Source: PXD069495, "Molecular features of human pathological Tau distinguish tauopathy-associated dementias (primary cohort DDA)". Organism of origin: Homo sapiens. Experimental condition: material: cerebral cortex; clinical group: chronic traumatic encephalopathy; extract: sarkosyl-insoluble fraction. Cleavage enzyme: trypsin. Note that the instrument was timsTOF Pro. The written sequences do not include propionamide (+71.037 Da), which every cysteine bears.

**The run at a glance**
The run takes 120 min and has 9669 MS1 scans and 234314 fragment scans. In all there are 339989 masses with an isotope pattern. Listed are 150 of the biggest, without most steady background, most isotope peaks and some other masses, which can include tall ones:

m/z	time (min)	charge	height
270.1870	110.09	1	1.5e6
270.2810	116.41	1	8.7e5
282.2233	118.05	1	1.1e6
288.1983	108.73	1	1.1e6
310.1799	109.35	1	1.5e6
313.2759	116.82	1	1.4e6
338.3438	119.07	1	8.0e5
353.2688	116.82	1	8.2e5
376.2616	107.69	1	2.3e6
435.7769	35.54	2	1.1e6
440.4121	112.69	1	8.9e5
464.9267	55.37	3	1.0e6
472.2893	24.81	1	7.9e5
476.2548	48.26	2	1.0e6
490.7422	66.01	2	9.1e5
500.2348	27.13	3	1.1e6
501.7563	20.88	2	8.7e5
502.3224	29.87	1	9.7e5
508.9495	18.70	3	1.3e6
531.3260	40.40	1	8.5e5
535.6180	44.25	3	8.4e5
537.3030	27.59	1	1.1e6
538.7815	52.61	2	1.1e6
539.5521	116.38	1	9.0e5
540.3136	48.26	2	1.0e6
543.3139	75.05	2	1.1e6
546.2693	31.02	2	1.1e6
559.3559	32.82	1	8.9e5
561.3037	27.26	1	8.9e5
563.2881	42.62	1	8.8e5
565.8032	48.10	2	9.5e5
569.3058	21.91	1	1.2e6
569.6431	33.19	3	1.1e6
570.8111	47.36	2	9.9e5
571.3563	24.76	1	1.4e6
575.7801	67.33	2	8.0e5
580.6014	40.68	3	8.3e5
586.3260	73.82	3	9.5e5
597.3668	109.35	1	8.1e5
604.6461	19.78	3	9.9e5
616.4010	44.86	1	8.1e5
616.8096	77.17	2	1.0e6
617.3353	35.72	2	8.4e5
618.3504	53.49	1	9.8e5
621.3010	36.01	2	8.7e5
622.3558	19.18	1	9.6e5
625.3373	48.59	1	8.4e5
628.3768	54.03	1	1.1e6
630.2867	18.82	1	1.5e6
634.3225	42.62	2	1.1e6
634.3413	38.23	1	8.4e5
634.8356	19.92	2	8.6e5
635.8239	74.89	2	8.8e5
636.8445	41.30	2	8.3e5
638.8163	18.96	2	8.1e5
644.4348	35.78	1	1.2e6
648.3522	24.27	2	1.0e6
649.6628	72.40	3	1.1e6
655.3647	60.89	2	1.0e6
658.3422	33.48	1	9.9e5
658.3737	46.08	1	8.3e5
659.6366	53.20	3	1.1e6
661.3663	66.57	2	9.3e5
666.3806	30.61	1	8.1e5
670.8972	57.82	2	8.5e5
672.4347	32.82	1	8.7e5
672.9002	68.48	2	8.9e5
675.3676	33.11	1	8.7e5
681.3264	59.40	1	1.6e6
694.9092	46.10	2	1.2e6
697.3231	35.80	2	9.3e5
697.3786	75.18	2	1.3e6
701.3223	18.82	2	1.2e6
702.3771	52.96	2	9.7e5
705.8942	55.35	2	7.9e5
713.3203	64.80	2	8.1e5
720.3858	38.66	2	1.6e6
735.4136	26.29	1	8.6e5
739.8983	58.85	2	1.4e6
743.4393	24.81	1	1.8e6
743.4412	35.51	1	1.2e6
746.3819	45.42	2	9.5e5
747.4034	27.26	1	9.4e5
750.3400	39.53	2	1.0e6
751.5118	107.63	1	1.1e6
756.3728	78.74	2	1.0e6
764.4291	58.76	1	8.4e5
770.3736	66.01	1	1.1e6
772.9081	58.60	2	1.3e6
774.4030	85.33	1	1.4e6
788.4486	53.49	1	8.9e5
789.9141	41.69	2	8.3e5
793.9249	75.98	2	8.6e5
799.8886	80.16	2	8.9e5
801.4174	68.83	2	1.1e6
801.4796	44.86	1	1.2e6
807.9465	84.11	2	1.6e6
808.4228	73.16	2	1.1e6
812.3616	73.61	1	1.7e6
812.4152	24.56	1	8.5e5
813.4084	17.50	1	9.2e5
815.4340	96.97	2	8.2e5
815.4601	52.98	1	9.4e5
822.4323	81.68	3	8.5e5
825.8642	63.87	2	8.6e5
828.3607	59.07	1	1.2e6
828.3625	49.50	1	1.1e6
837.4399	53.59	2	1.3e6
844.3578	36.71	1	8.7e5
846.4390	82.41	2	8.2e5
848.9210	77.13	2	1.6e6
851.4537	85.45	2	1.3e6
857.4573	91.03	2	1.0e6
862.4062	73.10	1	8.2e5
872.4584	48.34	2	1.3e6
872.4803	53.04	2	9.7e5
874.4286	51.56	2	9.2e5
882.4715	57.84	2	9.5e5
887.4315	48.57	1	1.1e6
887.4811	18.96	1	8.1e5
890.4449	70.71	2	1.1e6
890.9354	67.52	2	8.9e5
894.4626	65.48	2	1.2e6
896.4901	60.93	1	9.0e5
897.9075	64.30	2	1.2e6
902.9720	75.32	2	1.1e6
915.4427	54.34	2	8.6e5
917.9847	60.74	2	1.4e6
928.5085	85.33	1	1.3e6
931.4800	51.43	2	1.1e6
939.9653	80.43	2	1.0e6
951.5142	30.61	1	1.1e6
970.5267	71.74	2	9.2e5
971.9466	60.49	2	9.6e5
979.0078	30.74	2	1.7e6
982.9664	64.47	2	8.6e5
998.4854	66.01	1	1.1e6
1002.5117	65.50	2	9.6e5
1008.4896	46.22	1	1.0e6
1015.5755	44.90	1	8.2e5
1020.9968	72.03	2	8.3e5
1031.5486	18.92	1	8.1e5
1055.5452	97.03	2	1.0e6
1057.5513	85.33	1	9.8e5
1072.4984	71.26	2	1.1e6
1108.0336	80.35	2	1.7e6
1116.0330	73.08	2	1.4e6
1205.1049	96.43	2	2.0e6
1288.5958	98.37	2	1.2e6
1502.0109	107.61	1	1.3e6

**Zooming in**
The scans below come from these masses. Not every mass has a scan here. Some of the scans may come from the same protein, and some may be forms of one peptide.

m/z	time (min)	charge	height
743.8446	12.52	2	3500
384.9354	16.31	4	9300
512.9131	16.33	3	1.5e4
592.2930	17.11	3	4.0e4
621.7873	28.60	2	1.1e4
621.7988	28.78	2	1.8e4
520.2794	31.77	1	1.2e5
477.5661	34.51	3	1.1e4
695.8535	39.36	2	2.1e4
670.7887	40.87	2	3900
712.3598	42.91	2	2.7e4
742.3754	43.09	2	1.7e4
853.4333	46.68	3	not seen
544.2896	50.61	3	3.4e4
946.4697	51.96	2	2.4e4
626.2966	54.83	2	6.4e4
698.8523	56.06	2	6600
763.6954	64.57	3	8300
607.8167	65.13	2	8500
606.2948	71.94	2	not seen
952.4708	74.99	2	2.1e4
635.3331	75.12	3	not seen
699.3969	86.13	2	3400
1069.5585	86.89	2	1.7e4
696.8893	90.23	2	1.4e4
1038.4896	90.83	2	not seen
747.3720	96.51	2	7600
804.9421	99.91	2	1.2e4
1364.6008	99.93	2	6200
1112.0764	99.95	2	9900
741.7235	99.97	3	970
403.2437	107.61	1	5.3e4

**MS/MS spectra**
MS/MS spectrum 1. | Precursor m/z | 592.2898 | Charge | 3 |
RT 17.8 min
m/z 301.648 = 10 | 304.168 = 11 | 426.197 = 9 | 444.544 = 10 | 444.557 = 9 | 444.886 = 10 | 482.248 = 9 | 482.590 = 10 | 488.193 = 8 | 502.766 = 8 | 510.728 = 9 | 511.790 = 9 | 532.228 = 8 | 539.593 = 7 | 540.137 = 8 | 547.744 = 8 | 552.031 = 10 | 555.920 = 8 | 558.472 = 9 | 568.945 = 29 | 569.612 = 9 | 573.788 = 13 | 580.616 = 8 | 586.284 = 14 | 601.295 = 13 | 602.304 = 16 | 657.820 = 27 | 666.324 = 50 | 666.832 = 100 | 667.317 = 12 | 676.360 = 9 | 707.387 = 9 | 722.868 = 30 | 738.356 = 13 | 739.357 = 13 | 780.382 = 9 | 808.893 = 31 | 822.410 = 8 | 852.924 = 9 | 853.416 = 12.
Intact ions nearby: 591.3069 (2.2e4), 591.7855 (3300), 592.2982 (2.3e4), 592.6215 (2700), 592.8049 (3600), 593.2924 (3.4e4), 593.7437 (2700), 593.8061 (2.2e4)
Sequence: ASGDLPARPGDHPAEER, probability 90%
Source protein: Isoform 2 of F-box only protein 44 (FBXO44, Q9H4M3-2)
Peak annotations:
601.30: y5+
738.36: y6+
666.32: y12++
722.87: y13++
780.38: y14++
808.89: y15++
426.20: b5-H2O+
586.28: parent-H2O+++

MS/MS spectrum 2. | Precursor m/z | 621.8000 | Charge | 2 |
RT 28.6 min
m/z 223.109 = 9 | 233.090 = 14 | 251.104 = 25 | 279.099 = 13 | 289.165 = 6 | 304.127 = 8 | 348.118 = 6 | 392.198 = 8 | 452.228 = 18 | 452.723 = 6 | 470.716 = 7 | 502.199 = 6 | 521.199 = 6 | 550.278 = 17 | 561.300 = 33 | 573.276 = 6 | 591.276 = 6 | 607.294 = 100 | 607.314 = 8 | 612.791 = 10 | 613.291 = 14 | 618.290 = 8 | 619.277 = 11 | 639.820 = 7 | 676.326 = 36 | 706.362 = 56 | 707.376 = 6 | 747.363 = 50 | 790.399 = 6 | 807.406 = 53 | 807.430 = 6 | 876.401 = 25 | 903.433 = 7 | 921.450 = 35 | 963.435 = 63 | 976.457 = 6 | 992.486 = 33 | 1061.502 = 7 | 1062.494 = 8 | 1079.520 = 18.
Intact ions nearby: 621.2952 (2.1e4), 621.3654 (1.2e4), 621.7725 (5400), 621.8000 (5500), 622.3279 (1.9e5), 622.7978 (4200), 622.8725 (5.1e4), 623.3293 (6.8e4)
Sequence: YSANTVGNFNR, probability 99%
Source protein: A-type potassium channel modulatory protein DPP6 (DPP6, P42658)
Peak annotations:
289.17: y2+
550.28: y4+
607.29: y5+
706.36: y6+
807.41: y7+
921.45: y8+
992.49: y9+
1079.52: y10+
251.10: b2+
790.40: y7-NH3+
903.43: y8-H2O+
452.23: y8-H2O++
452.72: y8-NH3++
1061.50: y10-H2O+
1062.49: y10-NH3+
233.09: b2-H2O+
304.13: b3-H2O+
618.29: b6-H2O+
619.28: b6-NH3+
223.11: a2+
612.79: parent-H2O++
613.29: parent-NH3++

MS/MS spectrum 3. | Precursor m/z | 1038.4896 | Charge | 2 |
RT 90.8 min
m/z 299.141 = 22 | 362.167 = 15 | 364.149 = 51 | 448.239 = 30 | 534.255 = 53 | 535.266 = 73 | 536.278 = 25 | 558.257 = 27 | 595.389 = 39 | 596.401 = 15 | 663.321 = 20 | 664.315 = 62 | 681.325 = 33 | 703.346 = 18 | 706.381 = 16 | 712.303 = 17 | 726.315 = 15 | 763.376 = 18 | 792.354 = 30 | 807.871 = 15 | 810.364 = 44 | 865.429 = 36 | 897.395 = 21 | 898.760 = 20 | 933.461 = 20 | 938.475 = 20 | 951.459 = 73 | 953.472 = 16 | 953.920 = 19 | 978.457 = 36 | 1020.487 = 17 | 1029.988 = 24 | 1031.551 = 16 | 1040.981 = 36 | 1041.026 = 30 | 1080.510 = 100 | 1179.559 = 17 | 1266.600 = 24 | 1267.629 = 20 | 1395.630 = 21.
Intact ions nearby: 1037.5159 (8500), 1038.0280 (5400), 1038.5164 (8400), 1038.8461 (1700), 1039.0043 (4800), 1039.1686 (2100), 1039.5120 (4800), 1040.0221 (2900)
Sequence: AVTFDFESVESTVESSVDK, probability 99%
Source protein: Formin-like protein 2 (FMNL2, Q96PY5)
Peak annotations:
448.24: y4+
535.27: y5+
664.32: y6+
763.38: y7+
951.46: y9+
1080.51: y10+
1179.56: y11+
1266.60: y12+
1395.63: y13+
534.26: b5+
681.33: b6+
810.36: b7+
897.40: b8+
933.46: y9-H2O+
663.32: b6-H2O+
792.35: b7-H2O+
978.46: b9-H2O+
1029.99: parent-NH3++
364.15: internal TFD

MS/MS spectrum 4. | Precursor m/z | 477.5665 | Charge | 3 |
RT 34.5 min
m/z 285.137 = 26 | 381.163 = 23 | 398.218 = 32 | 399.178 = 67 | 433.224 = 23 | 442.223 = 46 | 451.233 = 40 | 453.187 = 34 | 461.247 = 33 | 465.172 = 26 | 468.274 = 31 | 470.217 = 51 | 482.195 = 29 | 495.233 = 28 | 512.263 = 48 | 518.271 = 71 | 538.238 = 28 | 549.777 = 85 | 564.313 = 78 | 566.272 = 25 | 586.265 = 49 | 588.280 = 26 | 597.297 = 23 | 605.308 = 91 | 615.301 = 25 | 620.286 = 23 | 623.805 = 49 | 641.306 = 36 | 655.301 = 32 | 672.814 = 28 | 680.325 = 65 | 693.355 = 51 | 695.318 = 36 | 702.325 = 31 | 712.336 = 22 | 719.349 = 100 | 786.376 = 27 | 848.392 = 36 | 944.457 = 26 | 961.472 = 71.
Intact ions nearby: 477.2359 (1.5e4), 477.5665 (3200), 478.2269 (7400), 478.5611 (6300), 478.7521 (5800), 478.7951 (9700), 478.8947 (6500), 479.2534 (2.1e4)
Sequence: ANFHLENSGWQK, probability 99%
Source protein: Plastin-3 (PLS3, P13797)
Peak annotations:
461.25: y3+
518.27: y4+
605.31: y5+
719.35: y6+
848.39: y7+
961.47: y8+
549.78: y9++
680.33: y11++
470.22: b4+
712.34: b6+
588.28: y5-NH3+
702.33: y6-NH3+
944.46: y8-NH3+
453.19: b4-NH3+
566.27: b5-NH3+
695.32: b6-NH3+
442.22: a4+
285.14: internal FH
398.22: internal FHL
399.18: internal NFH
512.26: internal NFHL

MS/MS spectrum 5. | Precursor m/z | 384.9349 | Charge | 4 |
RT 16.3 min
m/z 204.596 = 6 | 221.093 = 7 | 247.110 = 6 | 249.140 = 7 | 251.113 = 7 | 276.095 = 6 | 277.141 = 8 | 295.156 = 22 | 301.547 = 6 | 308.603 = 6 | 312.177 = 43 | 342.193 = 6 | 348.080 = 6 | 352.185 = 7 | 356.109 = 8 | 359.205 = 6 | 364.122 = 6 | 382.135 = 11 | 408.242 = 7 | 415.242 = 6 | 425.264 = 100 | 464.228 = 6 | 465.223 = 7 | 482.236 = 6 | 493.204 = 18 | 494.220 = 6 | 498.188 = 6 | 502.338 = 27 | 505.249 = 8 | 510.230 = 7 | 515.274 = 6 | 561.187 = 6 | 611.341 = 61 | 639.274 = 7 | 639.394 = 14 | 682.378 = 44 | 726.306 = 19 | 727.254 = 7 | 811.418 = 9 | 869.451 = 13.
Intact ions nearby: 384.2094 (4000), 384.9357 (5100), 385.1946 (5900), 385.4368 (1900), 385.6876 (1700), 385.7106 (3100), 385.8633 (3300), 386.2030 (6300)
Sequence: KHEDESEAWLHR, probability 99%
Source protein: A-type potassium channel modulatory protein DPP6 (DPP6, P42658)
Peak annotations:
312.18: y2+
425.26: y3+
611.34: y4+
682.38: y5+
811.42: y6+
510.23: b4+
639.27: b5+
726.31: b6+
505.25: y8-H2O++
493.20: b4-NH3+
482.24: a4+
364.12: internal HED-H2O
382.14: internal HED

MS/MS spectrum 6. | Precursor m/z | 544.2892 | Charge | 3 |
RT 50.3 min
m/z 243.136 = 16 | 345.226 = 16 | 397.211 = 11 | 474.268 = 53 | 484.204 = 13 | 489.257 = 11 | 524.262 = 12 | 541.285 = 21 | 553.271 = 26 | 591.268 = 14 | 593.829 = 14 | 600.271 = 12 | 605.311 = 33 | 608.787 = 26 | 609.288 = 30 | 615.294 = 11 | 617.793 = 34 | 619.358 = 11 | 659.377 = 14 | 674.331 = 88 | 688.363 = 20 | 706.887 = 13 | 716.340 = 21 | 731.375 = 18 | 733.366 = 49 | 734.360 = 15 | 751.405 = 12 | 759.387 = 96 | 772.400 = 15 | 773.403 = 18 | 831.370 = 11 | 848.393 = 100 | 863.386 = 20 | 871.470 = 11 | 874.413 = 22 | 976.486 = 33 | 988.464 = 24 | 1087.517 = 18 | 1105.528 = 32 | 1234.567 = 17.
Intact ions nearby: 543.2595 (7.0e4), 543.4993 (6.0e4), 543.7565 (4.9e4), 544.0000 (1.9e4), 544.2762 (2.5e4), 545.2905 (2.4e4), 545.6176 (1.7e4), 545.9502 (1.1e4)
Sequence: LGLLEEKDQMEAVR, probability 99%
Source protein: A-type potassium channel modulatory protein DPP6 (DPP6, P42658)
Peak annotations:
345.23: y3+
474.27: y4+
605.31: y5+
733.37: y6+
848.39: y7+
976.49: y8+
1105.53: y9+
553.27: y9++
1234.57: y10+
617.79: y10++
674.33: y11++
759.39: y13++
716.34: y6-NH3+
831.37: y7-NH3+
1087.52: y9-H2O+
608.79: y10-H2O++
609.29: y10-NH3++
243.14: internal LE

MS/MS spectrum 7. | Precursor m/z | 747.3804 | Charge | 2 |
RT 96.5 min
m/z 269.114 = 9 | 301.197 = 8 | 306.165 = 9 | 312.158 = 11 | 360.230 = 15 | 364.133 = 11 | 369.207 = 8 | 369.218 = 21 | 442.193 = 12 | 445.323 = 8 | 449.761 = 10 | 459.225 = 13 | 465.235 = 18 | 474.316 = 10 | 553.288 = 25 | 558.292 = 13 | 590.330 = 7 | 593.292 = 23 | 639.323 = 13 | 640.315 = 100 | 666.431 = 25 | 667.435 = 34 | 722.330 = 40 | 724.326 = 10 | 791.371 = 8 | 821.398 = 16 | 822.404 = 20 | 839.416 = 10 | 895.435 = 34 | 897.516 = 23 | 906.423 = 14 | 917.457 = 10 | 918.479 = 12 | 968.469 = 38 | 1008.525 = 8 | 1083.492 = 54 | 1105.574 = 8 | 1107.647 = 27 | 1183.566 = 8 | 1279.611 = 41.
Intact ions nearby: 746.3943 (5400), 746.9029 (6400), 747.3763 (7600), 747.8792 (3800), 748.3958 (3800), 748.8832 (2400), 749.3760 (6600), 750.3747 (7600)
Sequence: TLPVDFVECLMR, probability 99%
Source protein: Formin-like protein 2 (FMNL2, Q96PY5) (or a close relative)
Peak annotations:
306.17: y2+
593.29: y4+
722.33: y5+
821.40: y6+
968.47: y7+
1083.49: y8+
1279.61: y10+
640.32: y10++
459.23: internal PVDF
558.29: internal PVDFV

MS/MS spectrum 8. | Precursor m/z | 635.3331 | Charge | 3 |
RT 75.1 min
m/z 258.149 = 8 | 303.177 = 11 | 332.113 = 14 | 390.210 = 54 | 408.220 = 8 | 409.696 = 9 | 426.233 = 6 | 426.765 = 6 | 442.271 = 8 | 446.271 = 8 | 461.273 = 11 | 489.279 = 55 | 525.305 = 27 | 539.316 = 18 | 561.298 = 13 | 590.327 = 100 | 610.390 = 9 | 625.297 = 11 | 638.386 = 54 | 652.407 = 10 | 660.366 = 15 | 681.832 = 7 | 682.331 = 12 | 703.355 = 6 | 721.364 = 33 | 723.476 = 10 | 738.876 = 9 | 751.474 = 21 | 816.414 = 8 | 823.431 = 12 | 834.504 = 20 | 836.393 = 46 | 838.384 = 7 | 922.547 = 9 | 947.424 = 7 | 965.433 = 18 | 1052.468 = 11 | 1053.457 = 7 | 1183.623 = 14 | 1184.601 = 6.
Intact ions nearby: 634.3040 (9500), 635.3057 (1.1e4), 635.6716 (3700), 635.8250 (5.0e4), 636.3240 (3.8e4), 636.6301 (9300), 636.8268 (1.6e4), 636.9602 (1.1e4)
Sequence: VPLSQLLTSEDMTVSQR, probability 99%
Source protein: Extended synaptotagmin-2 (ESYT2, A0FGR8)
Peak annotations:
303.18: y2+
390.21: y3+
489.28: y4+
590.33: y5+
721.36: y6+
836.39: y7+
965.43: y8+
1052.47: y9+
525.31: b5+
638.39: b6+
751.47: b7+
1183.62: b11+
703.36: y6-H2O+
409.70: y7-H2O++
947.42: y8-H2O+
625.30: y11-NH3++
681.83: y12-NH3++
834.50: b8-H2O+
610.39: a6+
723.48: a7+
426.23: internal PLSQ
539.32: internal PLSQL
652.41: internal PLSQLL

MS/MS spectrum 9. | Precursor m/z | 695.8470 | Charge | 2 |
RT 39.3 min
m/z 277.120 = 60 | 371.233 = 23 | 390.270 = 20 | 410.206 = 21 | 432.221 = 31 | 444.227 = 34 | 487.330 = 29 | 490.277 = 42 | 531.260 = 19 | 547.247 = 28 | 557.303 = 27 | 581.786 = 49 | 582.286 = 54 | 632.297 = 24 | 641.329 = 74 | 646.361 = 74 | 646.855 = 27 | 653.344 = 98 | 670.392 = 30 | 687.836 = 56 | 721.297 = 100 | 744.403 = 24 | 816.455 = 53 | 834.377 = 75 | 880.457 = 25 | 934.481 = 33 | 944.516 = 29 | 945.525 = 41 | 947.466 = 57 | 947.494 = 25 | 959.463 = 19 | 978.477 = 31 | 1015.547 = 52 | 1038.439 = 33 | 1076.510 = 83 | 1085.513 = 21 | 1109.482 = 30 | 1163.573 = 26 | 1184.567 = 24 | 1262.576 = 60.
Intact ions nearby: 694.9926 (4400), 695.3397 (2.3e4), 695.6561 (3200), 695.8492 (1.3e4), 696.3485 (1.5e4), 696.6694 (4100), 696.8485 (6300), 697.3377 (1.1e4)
Sequence: KWELICDQER, probability 99%
Source protein: Formin-like protein 2 (FMNL2, Q96PY5) (or a close relative)
Peak annotations:
432.22: y3+
547.25: y4+
721.30: y5+
834.38: y6+
947.47: y7+
1076.51: y8+
1262.58: y9+
444.23: b3+
557.30: b4+
670.39: b5+
959.46: b7+

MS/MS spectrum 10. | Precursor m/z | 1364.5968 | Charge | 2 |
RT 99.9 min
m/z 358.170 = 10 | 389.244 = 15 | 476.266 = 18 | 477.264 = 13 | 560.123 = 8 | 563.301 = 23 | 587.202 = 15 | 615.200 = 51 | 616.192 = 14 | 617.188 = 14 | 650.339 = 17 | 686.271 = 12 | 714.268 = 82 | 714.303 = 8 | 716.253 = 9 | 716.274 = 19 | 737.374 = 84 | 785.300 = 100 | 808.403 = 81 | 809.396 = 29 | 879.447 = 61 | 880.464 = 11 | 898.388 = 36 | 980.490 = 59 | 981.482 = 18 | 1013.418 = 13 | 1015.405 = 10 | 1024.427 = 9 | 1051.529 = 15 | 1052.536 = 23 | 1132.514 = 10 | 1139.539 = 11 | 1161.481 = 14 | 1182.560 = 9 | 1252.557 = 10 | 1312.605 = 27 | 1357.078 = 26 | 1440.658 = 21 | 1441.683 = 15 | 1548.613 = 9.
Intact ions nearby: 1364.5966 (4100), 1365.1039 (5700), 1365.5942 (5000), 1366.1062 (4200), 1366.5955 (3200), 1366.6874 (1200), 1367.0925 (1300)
Sequence: unassigned

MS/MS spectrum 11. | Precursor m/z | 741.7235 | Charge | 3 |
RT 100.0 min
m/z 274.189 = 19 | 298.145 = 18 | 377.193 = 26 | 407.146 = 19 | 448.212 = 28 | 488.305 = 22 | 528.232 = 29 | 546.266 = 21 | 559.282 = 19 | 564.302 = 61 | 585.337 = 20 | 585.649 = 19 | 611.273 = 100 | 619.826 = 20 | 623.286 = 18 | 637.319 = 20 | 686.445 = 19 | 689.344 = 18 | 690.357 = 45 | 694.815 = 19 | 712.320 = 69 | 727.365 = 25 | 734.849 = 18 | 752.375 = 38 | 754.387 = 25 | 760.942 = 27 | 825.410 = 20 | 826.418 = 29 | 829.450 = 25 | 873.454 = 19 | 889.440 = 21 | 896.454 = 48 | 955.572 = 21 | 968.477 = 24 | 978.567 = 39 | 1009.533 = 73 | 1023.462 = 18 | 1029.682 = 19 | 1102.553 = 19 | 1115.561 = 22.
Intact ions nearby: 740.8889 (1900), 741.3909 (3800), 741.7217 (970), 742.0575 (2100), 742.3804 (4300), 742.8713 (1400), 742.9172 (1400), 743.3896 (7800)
Sequence: ISPDLPDTIYVLALTYDSAR, probability 90%
Source protein: Prosaposin receptor GPR37 (GPR37, O15354)
Peak annotations:
448.21: y4+
611.27: y5+
712.32: y6+
825.41: y7+
896.45: y8+
1009.53: y9+
1115.56: b10+

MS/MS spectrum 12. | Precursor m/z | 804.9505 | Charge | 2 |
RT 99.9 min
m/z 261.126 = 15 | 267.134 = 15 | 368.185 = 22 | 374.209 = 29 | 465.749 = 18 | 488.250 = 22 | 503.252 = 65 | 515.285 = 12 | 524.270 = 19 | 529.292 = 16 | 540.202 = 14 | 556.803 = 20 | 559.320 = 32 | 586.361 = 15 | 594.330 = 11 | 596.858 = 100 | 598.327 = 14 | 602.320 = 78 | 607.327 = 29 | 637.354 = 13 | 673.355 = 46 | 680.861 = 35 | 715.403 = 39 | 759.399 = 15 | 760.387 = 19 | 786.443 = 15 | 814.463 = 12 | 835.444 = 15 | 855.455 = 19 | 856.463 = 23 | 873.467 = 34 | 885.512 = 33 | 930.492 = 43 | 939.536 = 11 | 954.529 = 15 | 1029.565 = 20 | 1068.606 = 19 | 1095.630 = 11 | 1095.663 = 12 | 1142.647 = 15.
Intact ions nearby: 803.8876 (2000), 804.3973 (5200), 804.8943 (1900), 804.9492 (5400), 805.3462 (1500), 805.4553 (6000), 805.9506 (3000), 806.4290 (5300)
Sequence: IVPYIEVASLGVTTF, probability 99%
Source protein: Prosaposin receptor GPR37 (GPR37, O15354)
Peak annotations:
267.13: y2+
368.19: y3+
524.27: y5+
637.35: y6+
586.36: b5+
715.40: b6+
814.46: b7+
885.51: b8+
1142.65: b11+
954.53: b9-H2O+

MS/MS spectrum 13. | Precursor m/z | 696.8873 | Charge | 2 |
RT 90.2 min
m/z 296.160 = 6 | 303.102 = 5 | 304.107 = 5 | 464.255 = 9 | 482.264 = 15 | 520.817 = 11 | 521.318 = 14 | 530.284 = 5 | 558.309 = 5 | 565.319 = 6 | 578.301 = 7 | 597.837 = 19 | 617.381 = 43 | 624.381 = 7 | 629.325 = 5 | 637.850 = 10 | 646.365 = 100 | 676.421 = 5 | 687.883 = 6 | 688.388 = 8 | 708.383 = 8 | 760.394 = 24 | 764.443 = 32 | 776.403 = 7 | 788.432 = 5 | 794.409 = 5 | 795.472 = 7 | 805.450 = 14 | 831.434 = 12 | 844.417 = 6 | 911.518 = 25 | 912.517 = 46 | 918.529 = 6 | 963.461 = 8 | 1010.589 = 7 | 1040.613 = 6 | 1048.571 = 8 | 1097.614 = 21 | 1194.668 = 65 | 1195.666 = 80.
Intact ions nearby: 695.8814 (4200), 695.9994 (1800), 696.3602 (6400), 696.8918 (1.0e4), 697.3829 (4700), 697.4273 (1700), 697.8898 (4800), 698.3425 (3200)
Sequence: TPPSVFFPVFVR, probability 99%
Source protein: Formin-like protein 2 (FMNL2, Q96PY5) (or a close relative)
Peak annotations:
617.38: y5+
764.44: y6+
911.52: y7+
1010.59: y8+
1097.61: y9+
1194.67: y10+
597.84: y10++
646.37: y11++
296.16: b3+
482.26: b5+
629.33: b6+
776.40: b7+
637.85: y11-NH3++
464.26: b5-H2O+
687.88: parent-H2O++
578.30: internal PSVFF
688.39: parent-H2O++ iso1
1195.67: y10+ iso1

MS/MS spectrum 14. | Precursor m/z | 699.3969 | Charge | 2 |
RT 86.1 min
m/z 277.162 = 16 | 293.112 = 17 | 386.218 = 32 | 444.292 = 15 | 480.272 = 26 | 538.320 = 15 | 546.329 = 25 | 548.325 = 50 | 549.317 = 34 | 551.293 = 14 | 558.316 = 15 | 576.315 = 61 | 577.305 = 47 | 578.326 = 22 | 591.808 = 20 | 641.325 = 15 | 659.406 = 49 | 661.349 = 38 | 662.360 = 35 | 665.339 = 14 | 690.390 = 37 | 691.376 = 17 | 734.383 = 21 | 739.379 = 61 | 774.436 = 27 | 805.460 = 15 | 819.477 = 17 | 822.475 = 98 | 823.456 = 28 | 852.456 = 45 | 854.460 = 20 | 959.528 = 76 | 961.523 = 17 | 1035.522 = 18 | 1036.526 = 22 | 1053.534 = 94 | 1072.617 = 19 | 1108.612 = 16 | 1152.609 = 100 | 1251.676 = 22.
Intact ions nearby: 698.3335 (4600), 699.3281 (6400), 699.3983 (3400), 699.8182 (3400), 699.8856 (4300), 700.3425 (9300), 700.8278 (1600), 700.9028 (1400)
Sequence: [Gln->pyro-Glu]-QTLLHYISNVVK, probability 99%
Source protein: Formin-like protein 2 (FMNL2, Q96PY5)
Peak annotations:
546.33: y5+
659.41: y6+
822.48: y7+
959.53: y8+
480.27: y8++
1072.62: y9+
576.32: b5+
739.38: b6+
852.46: b7+
1053.53: b9+
1152.61: b10+
1251.68: b11+
805.46: y7-NH3+
1035.52: b9-H2O+
1036.53: b9-NH3+
690.39: parent-H2O++

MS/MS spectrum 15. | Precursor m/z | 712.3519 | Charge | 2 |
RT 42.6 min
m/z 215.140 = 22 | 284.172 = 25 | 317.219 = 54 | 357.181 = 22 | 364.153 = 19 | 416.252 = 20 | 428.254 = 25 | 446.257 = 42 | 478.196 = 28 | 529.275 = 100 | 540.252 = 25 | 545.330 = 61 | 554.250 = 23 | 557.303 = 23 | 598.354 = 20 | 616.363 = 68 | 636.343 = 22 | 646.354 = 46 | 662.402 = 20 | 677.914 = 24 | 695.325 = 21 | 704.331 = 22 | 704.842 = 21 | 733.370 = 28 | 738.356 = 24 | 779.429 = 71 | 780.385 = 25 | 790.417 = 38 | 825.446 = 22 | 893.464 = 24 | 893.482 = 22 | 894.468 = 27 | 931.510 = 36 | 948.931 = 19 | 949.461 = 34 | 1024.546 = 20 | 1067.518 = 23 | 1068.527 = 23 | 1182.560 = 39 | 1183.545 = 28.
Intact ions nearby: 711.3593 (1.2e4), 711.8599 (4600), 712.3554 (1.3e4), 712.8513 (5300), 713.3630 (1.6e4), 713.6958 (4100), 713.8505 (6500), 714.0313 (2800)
Sequence: LENCNYAVELGK, probability 65%; alternatively IENCNYAVELGK, probability 30%
Mass alone cannot separate the I and L versions.
Source protein: Plastin-3 (PLS3, P13797) (or a close relative)
Peak annotations, taking the likeliest candidate:
317.22: y3+
446.26: y4+
545.33: y5+
616.36: y6+
779.43: y7+
893.46: y8+
1067.52: y9+
357.18: b3+
428.25: y4-H2O+
598.35: y6-H2O+
215.14: a2+
1068.53: y9+ iso1

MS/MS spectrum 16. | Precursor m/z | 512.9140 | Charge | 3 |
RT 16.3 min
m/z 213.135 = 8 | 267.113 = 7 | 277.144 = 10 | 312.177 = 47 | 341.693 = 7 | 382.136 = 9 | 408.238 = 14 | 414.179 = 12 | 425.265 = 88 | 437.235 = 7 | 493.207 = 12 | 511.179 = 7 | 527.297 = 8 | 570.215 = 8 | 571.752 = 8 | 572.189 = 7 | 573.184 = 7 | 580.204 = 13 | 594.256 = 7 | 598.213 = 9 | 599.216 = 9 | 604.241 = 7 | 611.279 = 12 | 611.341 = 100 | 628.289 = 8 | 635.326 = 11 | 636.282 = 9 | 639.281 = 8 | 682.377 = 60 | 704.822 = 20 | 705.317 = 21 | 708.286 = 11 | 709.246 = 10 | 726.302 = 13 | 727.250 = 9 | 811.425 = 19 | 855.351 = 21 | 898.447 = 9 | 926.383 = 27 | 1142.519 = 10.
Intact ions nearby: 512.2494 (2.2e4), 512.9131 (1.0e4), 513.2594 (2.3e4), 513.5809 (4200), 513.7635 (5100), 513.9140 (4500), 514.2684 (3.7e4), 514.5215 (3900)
The same neutral mass as scan 5, in a different charge state and at about the same time. Recurring here: that scan's b5+, b6+, y2+, y3+, y4+, y5+ and y6+.
Sequence: KHEDESEAWLHR, probability 99%
Source protein: A-type potassium channel modulatory protein DPP6 (DPP6, P42658)
Peak annotations:
312.18: y2+
425.27: y3+
213.14: y3++
611.34: y4+
682.38: y5+
341.69: y5++
811.43: y6+
898.45: y7+
1142.52: y9+
636.28: y10++
704.82: y11++
639.28: b5+
726.30: b6+
855.35: b7+
926.38: b8+
408.24: y3-NH3+
493.21: b4-NH3+
708.29: b6-H2O+
611.28: a5+
382.14: internal HED
511.18: internal HEDE
705.32: y11++ iso1

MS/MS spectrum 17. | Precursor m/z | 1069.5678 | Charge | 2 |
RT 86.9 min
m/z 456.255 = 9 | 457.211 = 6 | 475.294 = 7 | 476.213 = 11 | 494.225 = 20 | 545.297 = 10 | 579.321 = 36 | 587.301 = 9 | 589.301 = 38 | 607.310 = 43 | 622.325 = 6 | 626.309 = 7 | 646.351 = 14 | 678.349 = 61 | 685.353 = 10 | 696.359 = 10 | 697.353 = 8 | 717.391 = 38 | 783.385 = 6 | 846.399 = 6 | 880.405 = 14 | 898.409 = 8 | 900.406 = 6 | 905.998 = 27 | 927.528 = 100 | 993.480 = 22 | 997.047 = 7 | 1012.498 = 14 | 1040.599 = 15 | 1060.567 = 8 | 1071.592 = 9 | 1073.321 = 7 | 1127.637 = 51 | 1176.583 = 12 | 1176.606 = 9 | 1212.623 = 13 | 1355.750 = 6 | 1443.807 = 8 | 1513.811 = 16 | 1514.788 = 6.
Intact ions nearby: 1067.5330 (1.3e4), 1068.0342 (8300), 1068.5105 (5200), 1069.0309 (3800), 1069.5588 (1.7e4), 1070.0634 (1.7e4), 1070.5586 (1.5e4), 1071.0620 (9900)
Sequence: EPTPSIASDISLPIATQELR, probability 99%
Source protein: Extended synaptotagmin-2 (ESYT2, A0FGR8)
Peak annotations:
545.30: y4+
646.35: y5+
717.39: y6+
927.53: y8+
1040.60: y9+
1127.64: y10+
1355.75: y12+
1513.81: y14+
906.00: y17++
696.36: b7+
783.39: b8+
898.41: b9+
494.23: b5-H2O+
607.31: b6-H2O+
678.35: b7-H2O+
880.41: b9-H2O+
993.48: b10-H2O+
1060.57: parent-H2O++

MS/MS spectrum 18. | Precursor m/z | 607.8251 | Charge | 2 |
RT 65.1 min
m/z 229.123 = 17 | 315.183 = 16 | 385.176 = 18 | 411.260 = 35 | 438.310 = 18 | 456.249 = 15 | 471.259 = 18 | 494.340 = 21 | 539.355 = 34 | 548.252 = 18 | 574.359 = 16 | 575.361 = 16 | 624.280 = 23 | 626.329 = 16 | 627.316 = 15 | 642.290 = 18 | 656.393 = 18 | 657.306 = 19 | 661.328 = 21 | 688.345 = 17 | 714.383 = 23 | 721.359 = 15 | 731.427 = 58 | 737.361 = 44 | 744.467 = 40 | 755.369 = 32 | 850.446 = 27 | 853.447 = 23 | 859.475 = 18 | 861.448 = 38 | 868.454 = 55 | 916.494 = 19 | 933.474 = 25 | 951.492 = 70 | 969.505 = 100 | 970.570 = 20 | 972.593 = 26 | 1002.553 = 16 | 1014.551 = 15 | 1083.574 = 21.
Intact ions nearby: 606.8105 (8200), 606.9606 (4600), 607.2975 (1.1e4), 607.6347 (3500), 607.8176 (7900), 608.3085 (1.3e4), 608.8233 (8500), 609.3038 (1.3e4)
Sequence: EDWKPVLTIN, probability 99%
Source protein: NEDD8-conjugating enzyme Ubc12 (UBE2M, P61081)
Peak annotations:
656.39: y6+
970.57: y8+
755.37: b6+
868.45: b7+
969.51: b8+
737.36: b6-H2O+
850.45: b7-H2O+
951.49: b8-H2O+
411.26: internal PVLT
438.31: internal KPVL

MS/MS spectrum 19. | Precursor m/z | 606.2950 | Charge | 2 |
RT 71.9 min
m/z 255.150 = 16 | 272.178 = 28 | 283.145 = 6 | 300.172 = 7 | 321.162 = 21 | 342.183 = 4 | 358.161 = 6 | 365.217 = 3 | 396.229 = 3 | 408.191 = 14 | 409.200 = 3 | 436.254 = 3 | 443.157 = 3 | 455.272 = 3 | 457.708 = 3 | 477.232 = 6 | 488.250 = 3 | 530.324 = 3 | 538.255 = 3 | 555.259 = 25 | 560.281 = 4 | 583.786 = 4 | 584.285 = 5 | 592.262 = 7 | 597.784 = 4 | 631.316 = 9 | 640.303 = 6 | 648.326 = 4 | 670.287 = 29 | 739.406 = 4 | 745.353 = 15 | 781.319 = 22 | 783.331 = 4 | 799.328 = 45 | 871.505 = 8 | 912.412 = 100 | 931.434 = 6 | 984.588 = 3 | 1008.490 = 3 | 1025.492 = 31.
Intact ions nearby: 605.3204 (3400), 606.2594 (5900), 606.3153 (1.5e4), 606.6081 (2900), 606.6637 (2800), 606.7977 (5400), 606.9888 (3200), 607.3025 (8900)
Sequence: WLLEDFSCK, probability 99%
Source protein: Prosaposin receptor GPR37 (GPR37, O15354)
Peak annotations:
321.16: y2+
408.19: y3+
555.26: y4+
670.29: y5+
799.33: y6+
912.41: y7+
1025.49: y8+
300.17: b2+
781.32: y6-H2O+
272.18: a2+
597.78: parent-NH3++
358.16: internal LED

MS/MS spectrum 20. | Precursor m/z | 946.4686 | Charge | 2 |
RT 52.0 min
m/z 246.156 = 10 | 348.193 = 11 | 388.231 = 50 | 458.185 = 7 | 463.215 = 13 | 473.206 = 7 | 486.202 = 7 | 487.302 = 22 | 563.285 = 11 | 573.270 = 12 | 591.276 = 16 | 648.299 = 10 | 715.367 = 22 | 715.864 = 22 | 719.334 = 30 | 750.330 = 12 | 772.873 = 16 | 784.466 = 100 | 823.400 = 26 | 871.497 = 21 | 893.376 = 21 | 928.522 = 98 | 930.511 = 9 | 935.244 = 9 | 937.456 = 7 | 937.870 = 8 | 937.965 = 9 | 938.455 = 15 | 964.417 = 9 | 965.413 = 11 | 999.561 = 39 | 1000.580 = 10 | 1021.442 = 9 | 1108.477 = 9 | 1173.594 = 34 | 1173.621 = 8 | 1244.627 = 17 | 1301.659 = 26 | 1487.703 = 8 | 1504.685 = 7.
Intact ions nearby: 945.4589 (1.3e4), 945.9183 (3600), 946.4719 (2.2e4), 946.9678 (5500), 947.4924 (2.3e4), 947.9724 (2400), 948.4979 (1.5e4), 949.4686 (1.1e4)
Sequence: FVTDQGACAGSPSLVAAAR, probability 99%
Source protein: Phospholipid phosphatase-related protein type 2 (PLPPR2, Q96GM1)
Peak annotations:
246.16: y2+
388.23: y4+
487.30: y5+
784.47: y8+
871.50: y9+
928.52: y10+
999.56: y11+
1173.59: y12+
1244.63: y13+
1301.66: y14+
715.37: y15++
772.87: y16++
823.40: y17++
348.19: b3+
463.22: b4+
591.28: b5+
648.30: b6+
719.33: b7+
893.38: b8+
964.42: b9+
1021.44: b10+
1108.48: b11+
1504.69: b15+
573.27: b5-H2O+
1487.70: b15-NH3+
563.29: a5+
937.46: parent-H2O++
937.97: parent-NH3++
715.86: y15++ iso1
965.41: b9+ iso1

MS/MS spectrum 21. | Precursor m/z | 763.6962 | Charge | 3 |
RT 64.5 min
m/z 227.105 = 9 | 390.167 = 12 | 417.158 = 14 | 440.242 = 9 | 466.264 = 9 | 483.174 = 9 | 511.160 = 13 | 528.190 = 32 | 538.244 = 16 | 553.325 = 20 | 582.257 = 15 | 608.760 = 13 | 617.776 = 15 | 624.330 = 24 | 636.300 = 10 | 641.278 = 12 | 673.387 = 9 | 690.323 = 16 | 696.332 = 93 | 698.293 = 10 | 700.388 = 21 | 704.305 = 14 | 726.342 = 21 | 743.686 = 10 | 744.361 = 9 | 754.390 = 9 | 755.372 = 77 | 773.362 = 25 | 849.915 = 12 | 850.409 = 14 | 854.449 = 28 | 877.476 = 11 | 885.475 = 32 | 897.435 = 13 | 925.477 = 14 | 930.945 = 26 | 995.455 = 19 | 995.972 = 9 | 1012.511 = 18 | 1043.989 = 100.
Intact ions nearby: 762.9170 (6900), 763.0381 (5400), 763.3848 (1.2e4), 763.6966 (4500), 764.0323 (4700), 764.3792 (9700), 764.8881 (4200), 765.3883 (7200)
Sequence: TTPEYVFHCQSAVMSATFAK, probability 99%
Source protein: Cytoplasmic dynein 1 intermediate chain 2 (DYNC1I2, Q13409)
Peak annotations:
466.26: y4+
624.33: y6+
755.37: y7+
854.45: y8+
925.48: y9+
1012.51: y10+
726.34: y13++
930.95: y16++
995.46: y17++
1043.99: y18++
696.33: y18+++
390.17: internal PEY
636.30: internal PEYVF
773.36: internal PEYVFH

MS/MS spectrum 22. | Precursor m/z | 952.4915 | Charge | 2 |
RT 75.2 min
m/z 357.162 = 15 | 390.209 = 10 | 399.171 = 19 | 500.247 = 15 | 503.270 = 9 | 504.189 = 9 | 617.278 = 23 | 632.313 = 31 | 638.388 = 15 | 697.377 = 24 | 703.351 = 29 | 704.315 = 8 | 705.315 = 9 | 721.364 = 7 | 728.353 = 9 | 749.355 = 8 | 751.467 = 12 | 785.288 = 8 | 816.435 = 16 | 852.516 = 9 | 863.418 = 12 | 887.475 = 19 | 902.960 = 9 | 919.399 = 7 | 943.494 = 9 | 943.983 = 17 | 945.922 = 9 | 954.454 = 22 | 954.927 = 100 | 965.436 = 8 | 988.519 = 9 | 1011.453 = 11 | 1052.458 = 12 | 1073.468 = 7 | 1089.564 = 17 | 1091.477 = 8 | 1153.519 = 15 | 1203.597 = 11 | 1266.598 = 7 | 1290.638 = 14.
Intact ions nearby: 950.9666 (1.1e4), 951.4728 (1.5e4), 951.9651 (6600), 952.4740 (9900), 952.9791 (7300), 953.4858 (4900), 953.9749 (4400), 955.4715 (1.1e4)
Same neutral mass as scan 8, at another charge and at about the same time. Recurring here: scan 8's b6+, b7+, y3+, y6+, y8+ and y9+.
Sequence: VPLSQLLTSEDMTVSQR, probability 90%
Source protein: Extended synaptotagmin-2 (ESYT2, A0FGR8)
Peak annotations:
390.21: y3+
721.36: y6+
965.44: y8+
1052.46: y9+
1153.52: y10+
1266.60: y11+
902.96: y16++
638.39: b6+
751.47: b7+
852.52: b8+
703.35: y6-H2O+
943.49: parent-H2O++
943.98: parent-NH3++

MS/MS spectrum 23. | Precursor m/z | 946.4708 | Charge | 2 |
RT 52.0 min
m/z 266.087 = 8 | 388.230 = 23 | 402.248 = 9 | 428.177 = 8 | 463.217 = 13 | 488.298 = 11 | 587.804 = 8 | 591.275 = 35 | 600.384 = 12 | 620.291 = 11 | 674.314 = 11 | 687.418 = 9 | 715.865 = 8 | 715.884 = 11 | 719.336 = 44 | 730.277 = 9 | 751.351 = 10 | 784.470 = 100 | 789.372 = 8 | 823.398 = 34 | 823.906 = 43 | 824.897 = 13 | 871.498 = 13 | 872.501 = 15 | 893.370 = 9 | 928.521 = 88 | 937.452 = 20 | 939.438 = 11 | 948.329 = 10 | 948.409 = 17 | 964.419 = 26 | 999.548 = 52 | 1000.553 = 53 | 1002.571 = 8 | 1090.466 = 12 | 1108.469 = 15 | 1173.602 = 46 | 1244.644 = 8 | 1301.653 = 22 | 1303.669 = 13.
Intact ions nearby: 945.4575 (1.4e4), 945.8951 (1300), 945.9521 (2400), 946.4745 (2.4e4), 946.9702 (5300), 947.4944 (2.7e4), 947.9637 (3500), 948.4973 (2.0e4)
The same precursor as scan 20 and at about the same time. Recurring here: scan 20's y8+, y9+, y10+, y11+, y12+, y13+, y14+ and y17++.
Sequence: FVTDQGACAGSPSLVAAAR, probability 99%
Source protein: Phospholipid phosphatase-related protein type 2 (PLPPR2, Q96GM1)
Peak annotations:
388.23: y4+
600.38: y6+
687.42: y7+
784.47: y8+
871.50: y9+
928.52: y10+
999.55: y11+
1173.60: y12+
1244.64: y13+
1301.65: y14+
823.40: y17++
463.22: b4+
591.28: b5+
719.34: b7+
893.37: b8+
964.42: b9+
1108.47: b11+
1090.47: b11-H2O+
937.45: parent-H2O++
823.91: y17++ iso1
1000.55: y11+ iso1

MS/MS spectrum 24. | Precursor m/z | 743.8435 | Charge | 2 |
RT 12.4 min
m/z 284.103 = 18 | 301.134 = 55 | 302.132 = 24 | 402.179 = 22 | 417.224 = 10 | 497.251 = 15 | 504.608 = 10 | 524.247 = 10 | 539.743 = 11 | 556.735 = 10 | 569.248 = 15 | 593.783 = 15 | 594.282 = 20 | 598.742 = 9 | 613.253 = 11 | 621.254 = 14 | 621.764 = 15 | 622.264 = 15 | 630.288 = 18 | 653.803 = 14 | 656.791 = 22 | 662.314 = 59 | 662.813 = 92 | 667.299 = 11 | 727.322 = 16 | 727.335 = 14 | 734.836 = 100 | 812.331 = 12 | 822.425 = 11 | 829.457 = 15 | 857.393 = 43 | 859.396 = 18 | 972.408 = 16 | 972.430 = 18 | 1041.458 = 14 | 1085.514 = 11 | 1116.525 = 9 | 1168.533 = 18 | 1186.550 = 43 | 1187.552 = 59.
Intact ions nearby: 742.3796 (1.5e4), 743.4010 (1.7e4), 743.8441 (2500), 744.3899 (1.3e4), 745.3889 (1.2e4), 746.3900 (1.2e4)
Sequence: YHTIN[Deamidated]GHNCEVK, probability 99%
Source protein: Heterogeneous nuclear ribonucleoprotein A3 (HNRNPA3, P51991)
Peak annotations:
857.39: y7+
972.43: y8+
1085.51: y9+
1186.55: y10+
593.78: y10++
662.31: y11++
301.13: b2+
402.18: b3+
630.29: b5+
556.74: b9++
621.25: b10++
1168.53: y10-H2O+
653.80: y11-NH3++
497.25: b4-H2O+
613.25: b5-NH3+
734.84: parent-H2O++
594.28: y10++ iso1
662.81: y11++ iso1
1187.55: y10+ iso1

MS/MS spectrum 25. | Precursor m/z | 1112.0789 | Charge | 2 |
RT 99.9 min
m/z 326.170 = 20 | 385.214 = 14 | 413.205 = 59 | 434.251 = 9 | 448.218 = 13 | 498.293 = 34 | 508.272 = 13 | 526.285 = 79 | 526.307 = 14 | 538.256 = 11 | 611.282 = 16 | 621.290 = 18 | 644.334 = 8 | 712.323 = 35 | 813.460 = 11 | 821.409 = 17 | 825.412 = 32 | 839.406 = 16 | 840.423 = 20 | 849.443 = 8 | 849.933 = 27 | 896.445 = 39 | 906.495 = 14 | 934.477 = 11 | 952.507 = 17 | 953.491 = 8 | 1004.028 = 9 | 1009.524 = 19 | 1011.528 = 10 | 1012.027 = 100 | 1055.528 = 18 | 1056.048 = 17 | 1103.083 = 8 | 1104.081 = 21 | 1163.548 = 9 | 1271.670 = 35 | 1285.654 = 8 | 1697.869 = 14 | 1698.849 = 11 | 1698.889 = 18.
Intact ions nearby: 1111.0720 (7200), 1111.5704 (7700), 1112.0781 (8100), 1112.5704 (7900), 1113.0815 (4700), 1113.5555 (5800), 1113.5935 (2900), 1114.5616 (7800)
The same neutral mass as scan 11, at another charge and at about the same time. Shared peaks include scan 11's y4+, y5+, y6+, y7+, y8+ and y9+.
Sequence: ISPDLPDTIYVLALTYDSAR, probability 99%
Source protein: Prosaposin receptor GPR37 (GPR37, O15354)
Peak annotations:
448.22: y4+
611.28: y5+
712.32: y6+
825.41: y7+
896.45: y8+
1009.52: y9+
1271.67: y11+
1697.87: y15+
849.44: y15++
1012.03: y18++
1055.53: y19++
413.21: b4+
526.29: b5+
839.41: b8+
952.51: b9+
840.42: y15-H2O++
508.27: b5-H2O+
821.41: b8-H2O+
934.48: b9-H2O+
498.29: a5+
1103.08: parent-H2O++
326.17: internal PDL
538.26: internal PDLPD

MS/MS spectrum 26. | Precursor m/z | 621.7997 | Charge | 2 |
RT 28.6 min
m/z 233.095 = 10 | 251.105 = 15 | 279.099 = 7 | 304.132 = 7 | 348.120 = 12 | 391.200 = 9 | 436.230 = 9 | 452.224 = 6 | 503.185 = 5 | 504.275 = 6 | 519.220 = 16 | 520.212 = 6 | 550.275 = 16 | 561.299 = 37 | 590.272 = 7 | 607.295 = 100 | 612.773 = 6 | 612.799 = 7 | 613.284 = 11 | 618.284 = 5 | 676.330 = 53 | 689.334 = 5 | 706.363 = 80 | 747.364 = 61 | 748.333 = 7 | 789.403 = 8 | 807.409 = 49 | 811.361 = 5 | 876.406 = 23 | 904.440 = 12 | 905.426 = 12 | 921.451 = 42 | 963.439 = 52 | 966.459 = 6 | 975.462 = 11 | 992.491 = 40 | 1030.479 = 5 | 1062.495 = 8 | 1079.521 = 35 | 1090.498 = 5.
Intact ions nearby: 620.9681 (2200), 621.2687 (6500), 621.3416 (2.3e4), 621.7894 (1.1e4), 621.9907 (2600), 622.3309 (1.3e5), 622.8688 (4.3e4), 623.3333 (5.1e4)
The same precursor as scan 2 and at about the same time. Recurring here: that scan's b2+, y4+, y5+, y6+, y7+, y8+, y9+ and y10+.
Sequence: YSANTVGNFNR, probability 99%
Source protein: A-type potassium channel modulatory protein DPP6 (DPP6, P42658)
Peak annotations:
436.23: y3+
550.28: y4+
607.30: y5+
706.36: y6+
807.41: y7+
921.45: y8+
992.49: y9+
1079.52: y10+
251.11: b2+
590.27: y5-NH3+
689.33: y6-NH3+
789.40: y7-H2O+
452.22: y8-H2O++
975.46: y9-NH3+
1062.50: y10-NH3+
233.10: b2-H2O+
304.13: b3-H2O+
519.22: b5-H2O+
618.28: b6-H2O+
613.28: parent-NH3++

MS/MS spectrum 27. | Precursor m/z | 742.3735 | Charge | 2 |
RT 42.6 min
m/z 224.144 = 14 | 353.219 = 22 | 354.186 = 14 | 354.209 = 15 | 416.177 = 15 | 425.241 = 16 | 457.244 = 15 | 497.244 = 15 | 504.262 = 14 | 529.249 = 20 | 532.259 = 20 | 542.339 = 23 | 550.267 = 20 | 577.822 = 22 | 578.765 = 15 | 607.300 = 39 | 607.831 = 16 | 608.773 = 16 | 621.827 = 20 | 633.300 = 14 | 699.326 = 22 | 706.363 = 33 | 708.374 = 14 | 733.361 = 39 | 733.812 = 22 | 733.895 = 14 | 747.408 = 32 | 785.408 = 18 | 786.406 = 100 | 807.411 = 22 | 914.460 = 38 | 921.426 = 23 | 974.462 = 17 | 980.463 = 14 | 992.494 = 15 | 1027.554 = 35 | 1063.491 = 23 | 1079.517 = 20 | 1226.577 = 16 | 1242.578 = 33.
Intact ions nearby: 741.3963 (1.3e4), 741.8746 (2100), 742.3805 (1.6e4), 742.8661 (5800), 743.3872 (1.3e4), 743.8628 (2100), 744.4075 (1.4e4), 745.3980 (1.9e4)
Compared with scan 2, the neutral mass is about 241.15 Da heavier. Shared peaks include that scan's y4+, y5+, y6+, y7+, y9+ and y10+.
Sequence: QLYSANTVGNFNR, probability 99%
Source protein: A-type potassium channel modulatory protein DPP6 (DPP6, P42658)
Peak annotations:
550.27: y4+
607.30: y5+
706.36: y6+
807.41: y7+
992.49: y9+
1079.52: y10+
1242.58: y11+
532.26: y4-H2O+
974.46: y9-H2O+
224.14: b2-H2O+
733.36: parent-H2O++

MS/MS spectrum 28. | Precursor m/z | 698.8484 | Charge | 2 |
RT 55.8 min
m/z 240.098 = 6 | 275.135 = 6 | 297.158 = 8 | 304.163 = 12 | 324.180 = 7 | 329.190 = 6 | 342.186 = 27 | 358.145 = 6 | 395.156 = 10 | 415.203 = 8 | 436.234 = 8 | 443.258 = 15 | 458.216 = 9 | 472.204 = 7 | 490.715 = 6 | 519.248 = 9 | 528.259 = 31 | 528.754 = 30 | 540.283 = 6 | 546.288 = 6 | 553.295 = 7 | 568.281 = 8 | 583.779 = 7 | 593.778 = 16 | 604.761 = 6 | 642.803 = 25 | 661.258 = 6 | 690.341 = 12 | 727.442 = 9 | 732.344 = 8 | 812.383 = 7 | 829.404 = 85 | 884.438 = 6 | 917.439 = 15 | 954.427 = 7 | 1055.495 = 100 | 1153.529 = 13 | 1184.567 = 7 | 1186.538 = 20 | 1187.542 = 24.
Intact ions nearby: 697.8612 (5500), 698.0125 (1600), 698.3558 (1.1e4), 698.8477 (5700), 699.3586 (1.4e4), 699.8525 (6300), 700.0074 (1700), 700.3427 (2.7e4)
Sequence: LPMPEPGELEER, probability 99%
Source protein: Formin-like protein 2 (FMNL2, Q96PY5)
Peak annotations:
304.16: y2+
546.29: y4+
732.34: y6+
829.40: y7+
415.20: y7++
1055.50: y9+
528.26: y9++
1186.54: y10+
593.78: y10++
342.19: b3+
568.28: b5+
812.38: y7-NH3+
519.25: y9-H2O++
324.18: b3-H2O+
540.28: a5+
690.34: parent-NH3++
358.15: internal MPE
1187.54: y10+ iso1

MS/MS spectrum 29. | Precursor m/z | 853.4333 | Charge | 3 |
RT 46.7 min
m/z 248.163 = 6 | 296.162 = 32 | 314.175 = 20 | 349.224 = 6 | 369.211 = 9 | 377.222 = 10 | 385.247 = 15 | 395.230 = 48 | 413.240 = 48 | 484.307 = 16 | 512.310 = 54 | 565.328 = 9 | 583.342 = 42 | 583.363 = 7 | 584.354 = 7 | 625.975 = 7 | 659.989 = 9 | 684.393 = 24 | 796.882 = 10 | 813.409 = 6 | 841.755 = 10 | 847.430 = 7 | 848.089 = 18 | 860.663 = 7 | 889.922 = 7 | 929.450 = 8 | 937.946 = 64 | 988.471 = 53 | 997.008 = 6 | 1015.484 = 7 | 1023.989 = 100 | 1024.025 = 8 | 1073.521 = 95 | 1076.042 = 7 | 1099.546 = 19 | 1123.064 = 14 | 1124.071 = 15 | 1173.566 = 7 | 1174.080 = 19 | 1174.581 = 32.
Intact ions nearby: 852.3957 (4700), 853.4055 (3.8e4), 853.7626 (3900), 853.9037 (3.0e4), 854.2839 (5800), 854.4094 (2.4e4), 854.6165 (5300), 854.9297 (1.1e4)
Sequence: no peptide assigned

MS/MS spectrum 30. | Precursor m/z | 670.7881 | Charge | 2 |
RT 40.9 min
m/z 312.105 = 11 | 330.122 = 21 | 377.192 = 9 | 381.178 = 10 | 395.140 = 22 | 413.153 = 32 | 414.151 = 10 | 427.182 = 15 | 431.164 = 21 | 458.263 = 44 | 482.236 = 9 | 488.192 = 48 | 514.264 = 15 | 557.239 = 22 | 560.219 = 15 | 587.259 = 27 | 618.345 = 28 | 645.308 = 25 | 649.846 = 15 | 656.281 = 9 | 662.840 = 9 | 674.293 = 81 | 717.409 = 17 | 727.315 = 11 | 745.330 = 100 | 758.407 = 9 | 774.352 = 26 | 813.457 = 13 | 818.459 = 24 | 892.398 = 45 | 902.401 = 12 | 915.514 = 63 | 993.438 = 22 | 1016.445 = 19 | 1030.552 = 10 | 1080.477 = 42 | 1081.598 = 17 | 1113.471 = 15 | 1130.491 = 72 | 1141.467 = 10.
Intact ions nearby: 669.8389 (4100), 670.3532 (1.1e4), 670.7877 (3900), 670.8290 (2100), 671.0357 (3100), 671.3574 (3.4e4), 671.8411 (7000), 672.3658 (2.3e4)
Sequence: EMSTFASVGTHC, probability 99%
Source protein: Prosaposin receptor GPR37 (GPR37, O15354)
Peak annotations:
330.12: y2+
488.19: y4+
587.26: y5+
674.29: y6+
745.33: y7+
892.40: y8+
993.44: y9+
1080.48: y10+
656.28: y6-H2O+
727.32: y7-H2O+
1130.49: b11-H2O+

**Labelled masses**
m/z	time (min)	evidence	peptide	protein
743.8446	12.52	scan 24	YHTIN[Deamidated]GHNCEVK	HNRNPA3
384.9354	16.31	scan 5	KHEDESEAWLHR	DPP6
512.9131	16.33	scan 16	KHEDESEAWLHR	DPP6
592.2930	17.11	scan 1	ASGDLPARPGDHPAEER	FBXO44
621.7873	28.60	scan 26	YSANTVGNFNR	DPP6
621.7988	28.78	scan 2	YSANTVGNFNR	DPP6
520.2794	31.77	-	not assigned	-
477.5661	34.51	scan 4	ANFHLENSGWQK	PLS3
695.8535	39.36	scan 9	KWELICDQER	FMNL2 (or a close relative)
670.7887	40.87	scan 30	EMSTFASVGTHC	GPR37
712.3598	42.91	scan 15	LENCNYAVELGK (I or L uncertain)	PLS3 (or a close relative)
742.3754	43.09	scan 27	QLYSANTVGNFNR	DPP6
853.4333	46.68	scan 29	not assigned	-
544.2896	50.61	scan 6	LGLLEEKDQMEAVR	DPP6
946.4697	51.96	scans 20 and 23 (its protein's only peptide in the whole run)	FVTDQGACAGSPSLVAAAR	PLPPR2 (rests on one peptide)
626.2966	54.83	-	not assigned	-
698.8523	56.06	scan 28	LPMPEPGELEER	FMNL2
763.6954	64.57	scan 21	TTPEYVFHCQSAVMSATFAK	DYNC1I2
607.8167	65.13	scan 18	EDWKPVLTIN	UBE2M
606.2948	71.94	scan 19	WLLEDFSCK	GPR37
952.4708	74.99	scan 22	VPLSQLLTSEDMTVSQR	ESYT2
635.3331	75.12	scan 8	VPLSQLLTSEDMTVSQR	ESYT2
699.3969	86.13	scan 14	[Gln->pyro-Glu]-QTLLHYISNVVK	FMNL2
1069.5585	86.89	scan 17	EPTPSIASDISLPIATQELR	ESYT2
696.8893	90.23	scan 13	TPPSVFFPVFVR	FMNL2 (or a close relative)
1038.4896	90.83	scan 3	AVTFDFESVESTVESSVDK	FMNL2
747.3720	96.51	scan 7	TLPVDFVECLMR	FMNL2 (or a close relative)
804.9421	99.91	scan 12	IVPYIEVASLGVTTF	GPR37
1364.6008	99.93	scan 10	not assigned	-
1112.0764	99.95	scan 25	ISPDLPDTIYVLALTYDSAR	GPR37
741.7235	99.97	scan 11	ISPDLPDTIYVLALTYDSAR	GPR37
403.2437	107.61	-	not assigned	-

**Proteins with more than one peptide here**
- Scans 2, 5, 6, 16, 26 and 27: 4 peptides of A-type potassium channel modulatory protein DPP6 (DPP6, P42658). These scans cover residues 421-432, 513-525 and 680-693 of its 865 residues.
- Scans 3, 7, 9, 13, 14 and 28: 6 peptides of Formin-like protein 2 (FMNL2, Q96PY5). These scans cover residues 23-34, 60-69, 146-164, 727-738, 861-872 and 965-976 of its 1086 residues. 3 of the peptides could also come from a close relative.
- Scans 4 and 15: 2 peptides of Plastin-3 (PLS3, P13797). These scans cover residues 277-288 and 460-471 of its 630 residues. 1 of the peptides could also come from a close relative.
- Scans 8, 17 and 22: 2 peptides of Extended synaptotagmin-2 (ESYT2, A0FGR8). These scans cover residues 618-634 and 751-770 of its 921 residues.
- Scans 11, 12, 19, 25 and 30: 4 peptides of Prosaposin receptor GPR37 (GPR37, O15354). These scans cover residues 327-350, 423-442 and 602-613 of its 613 residues.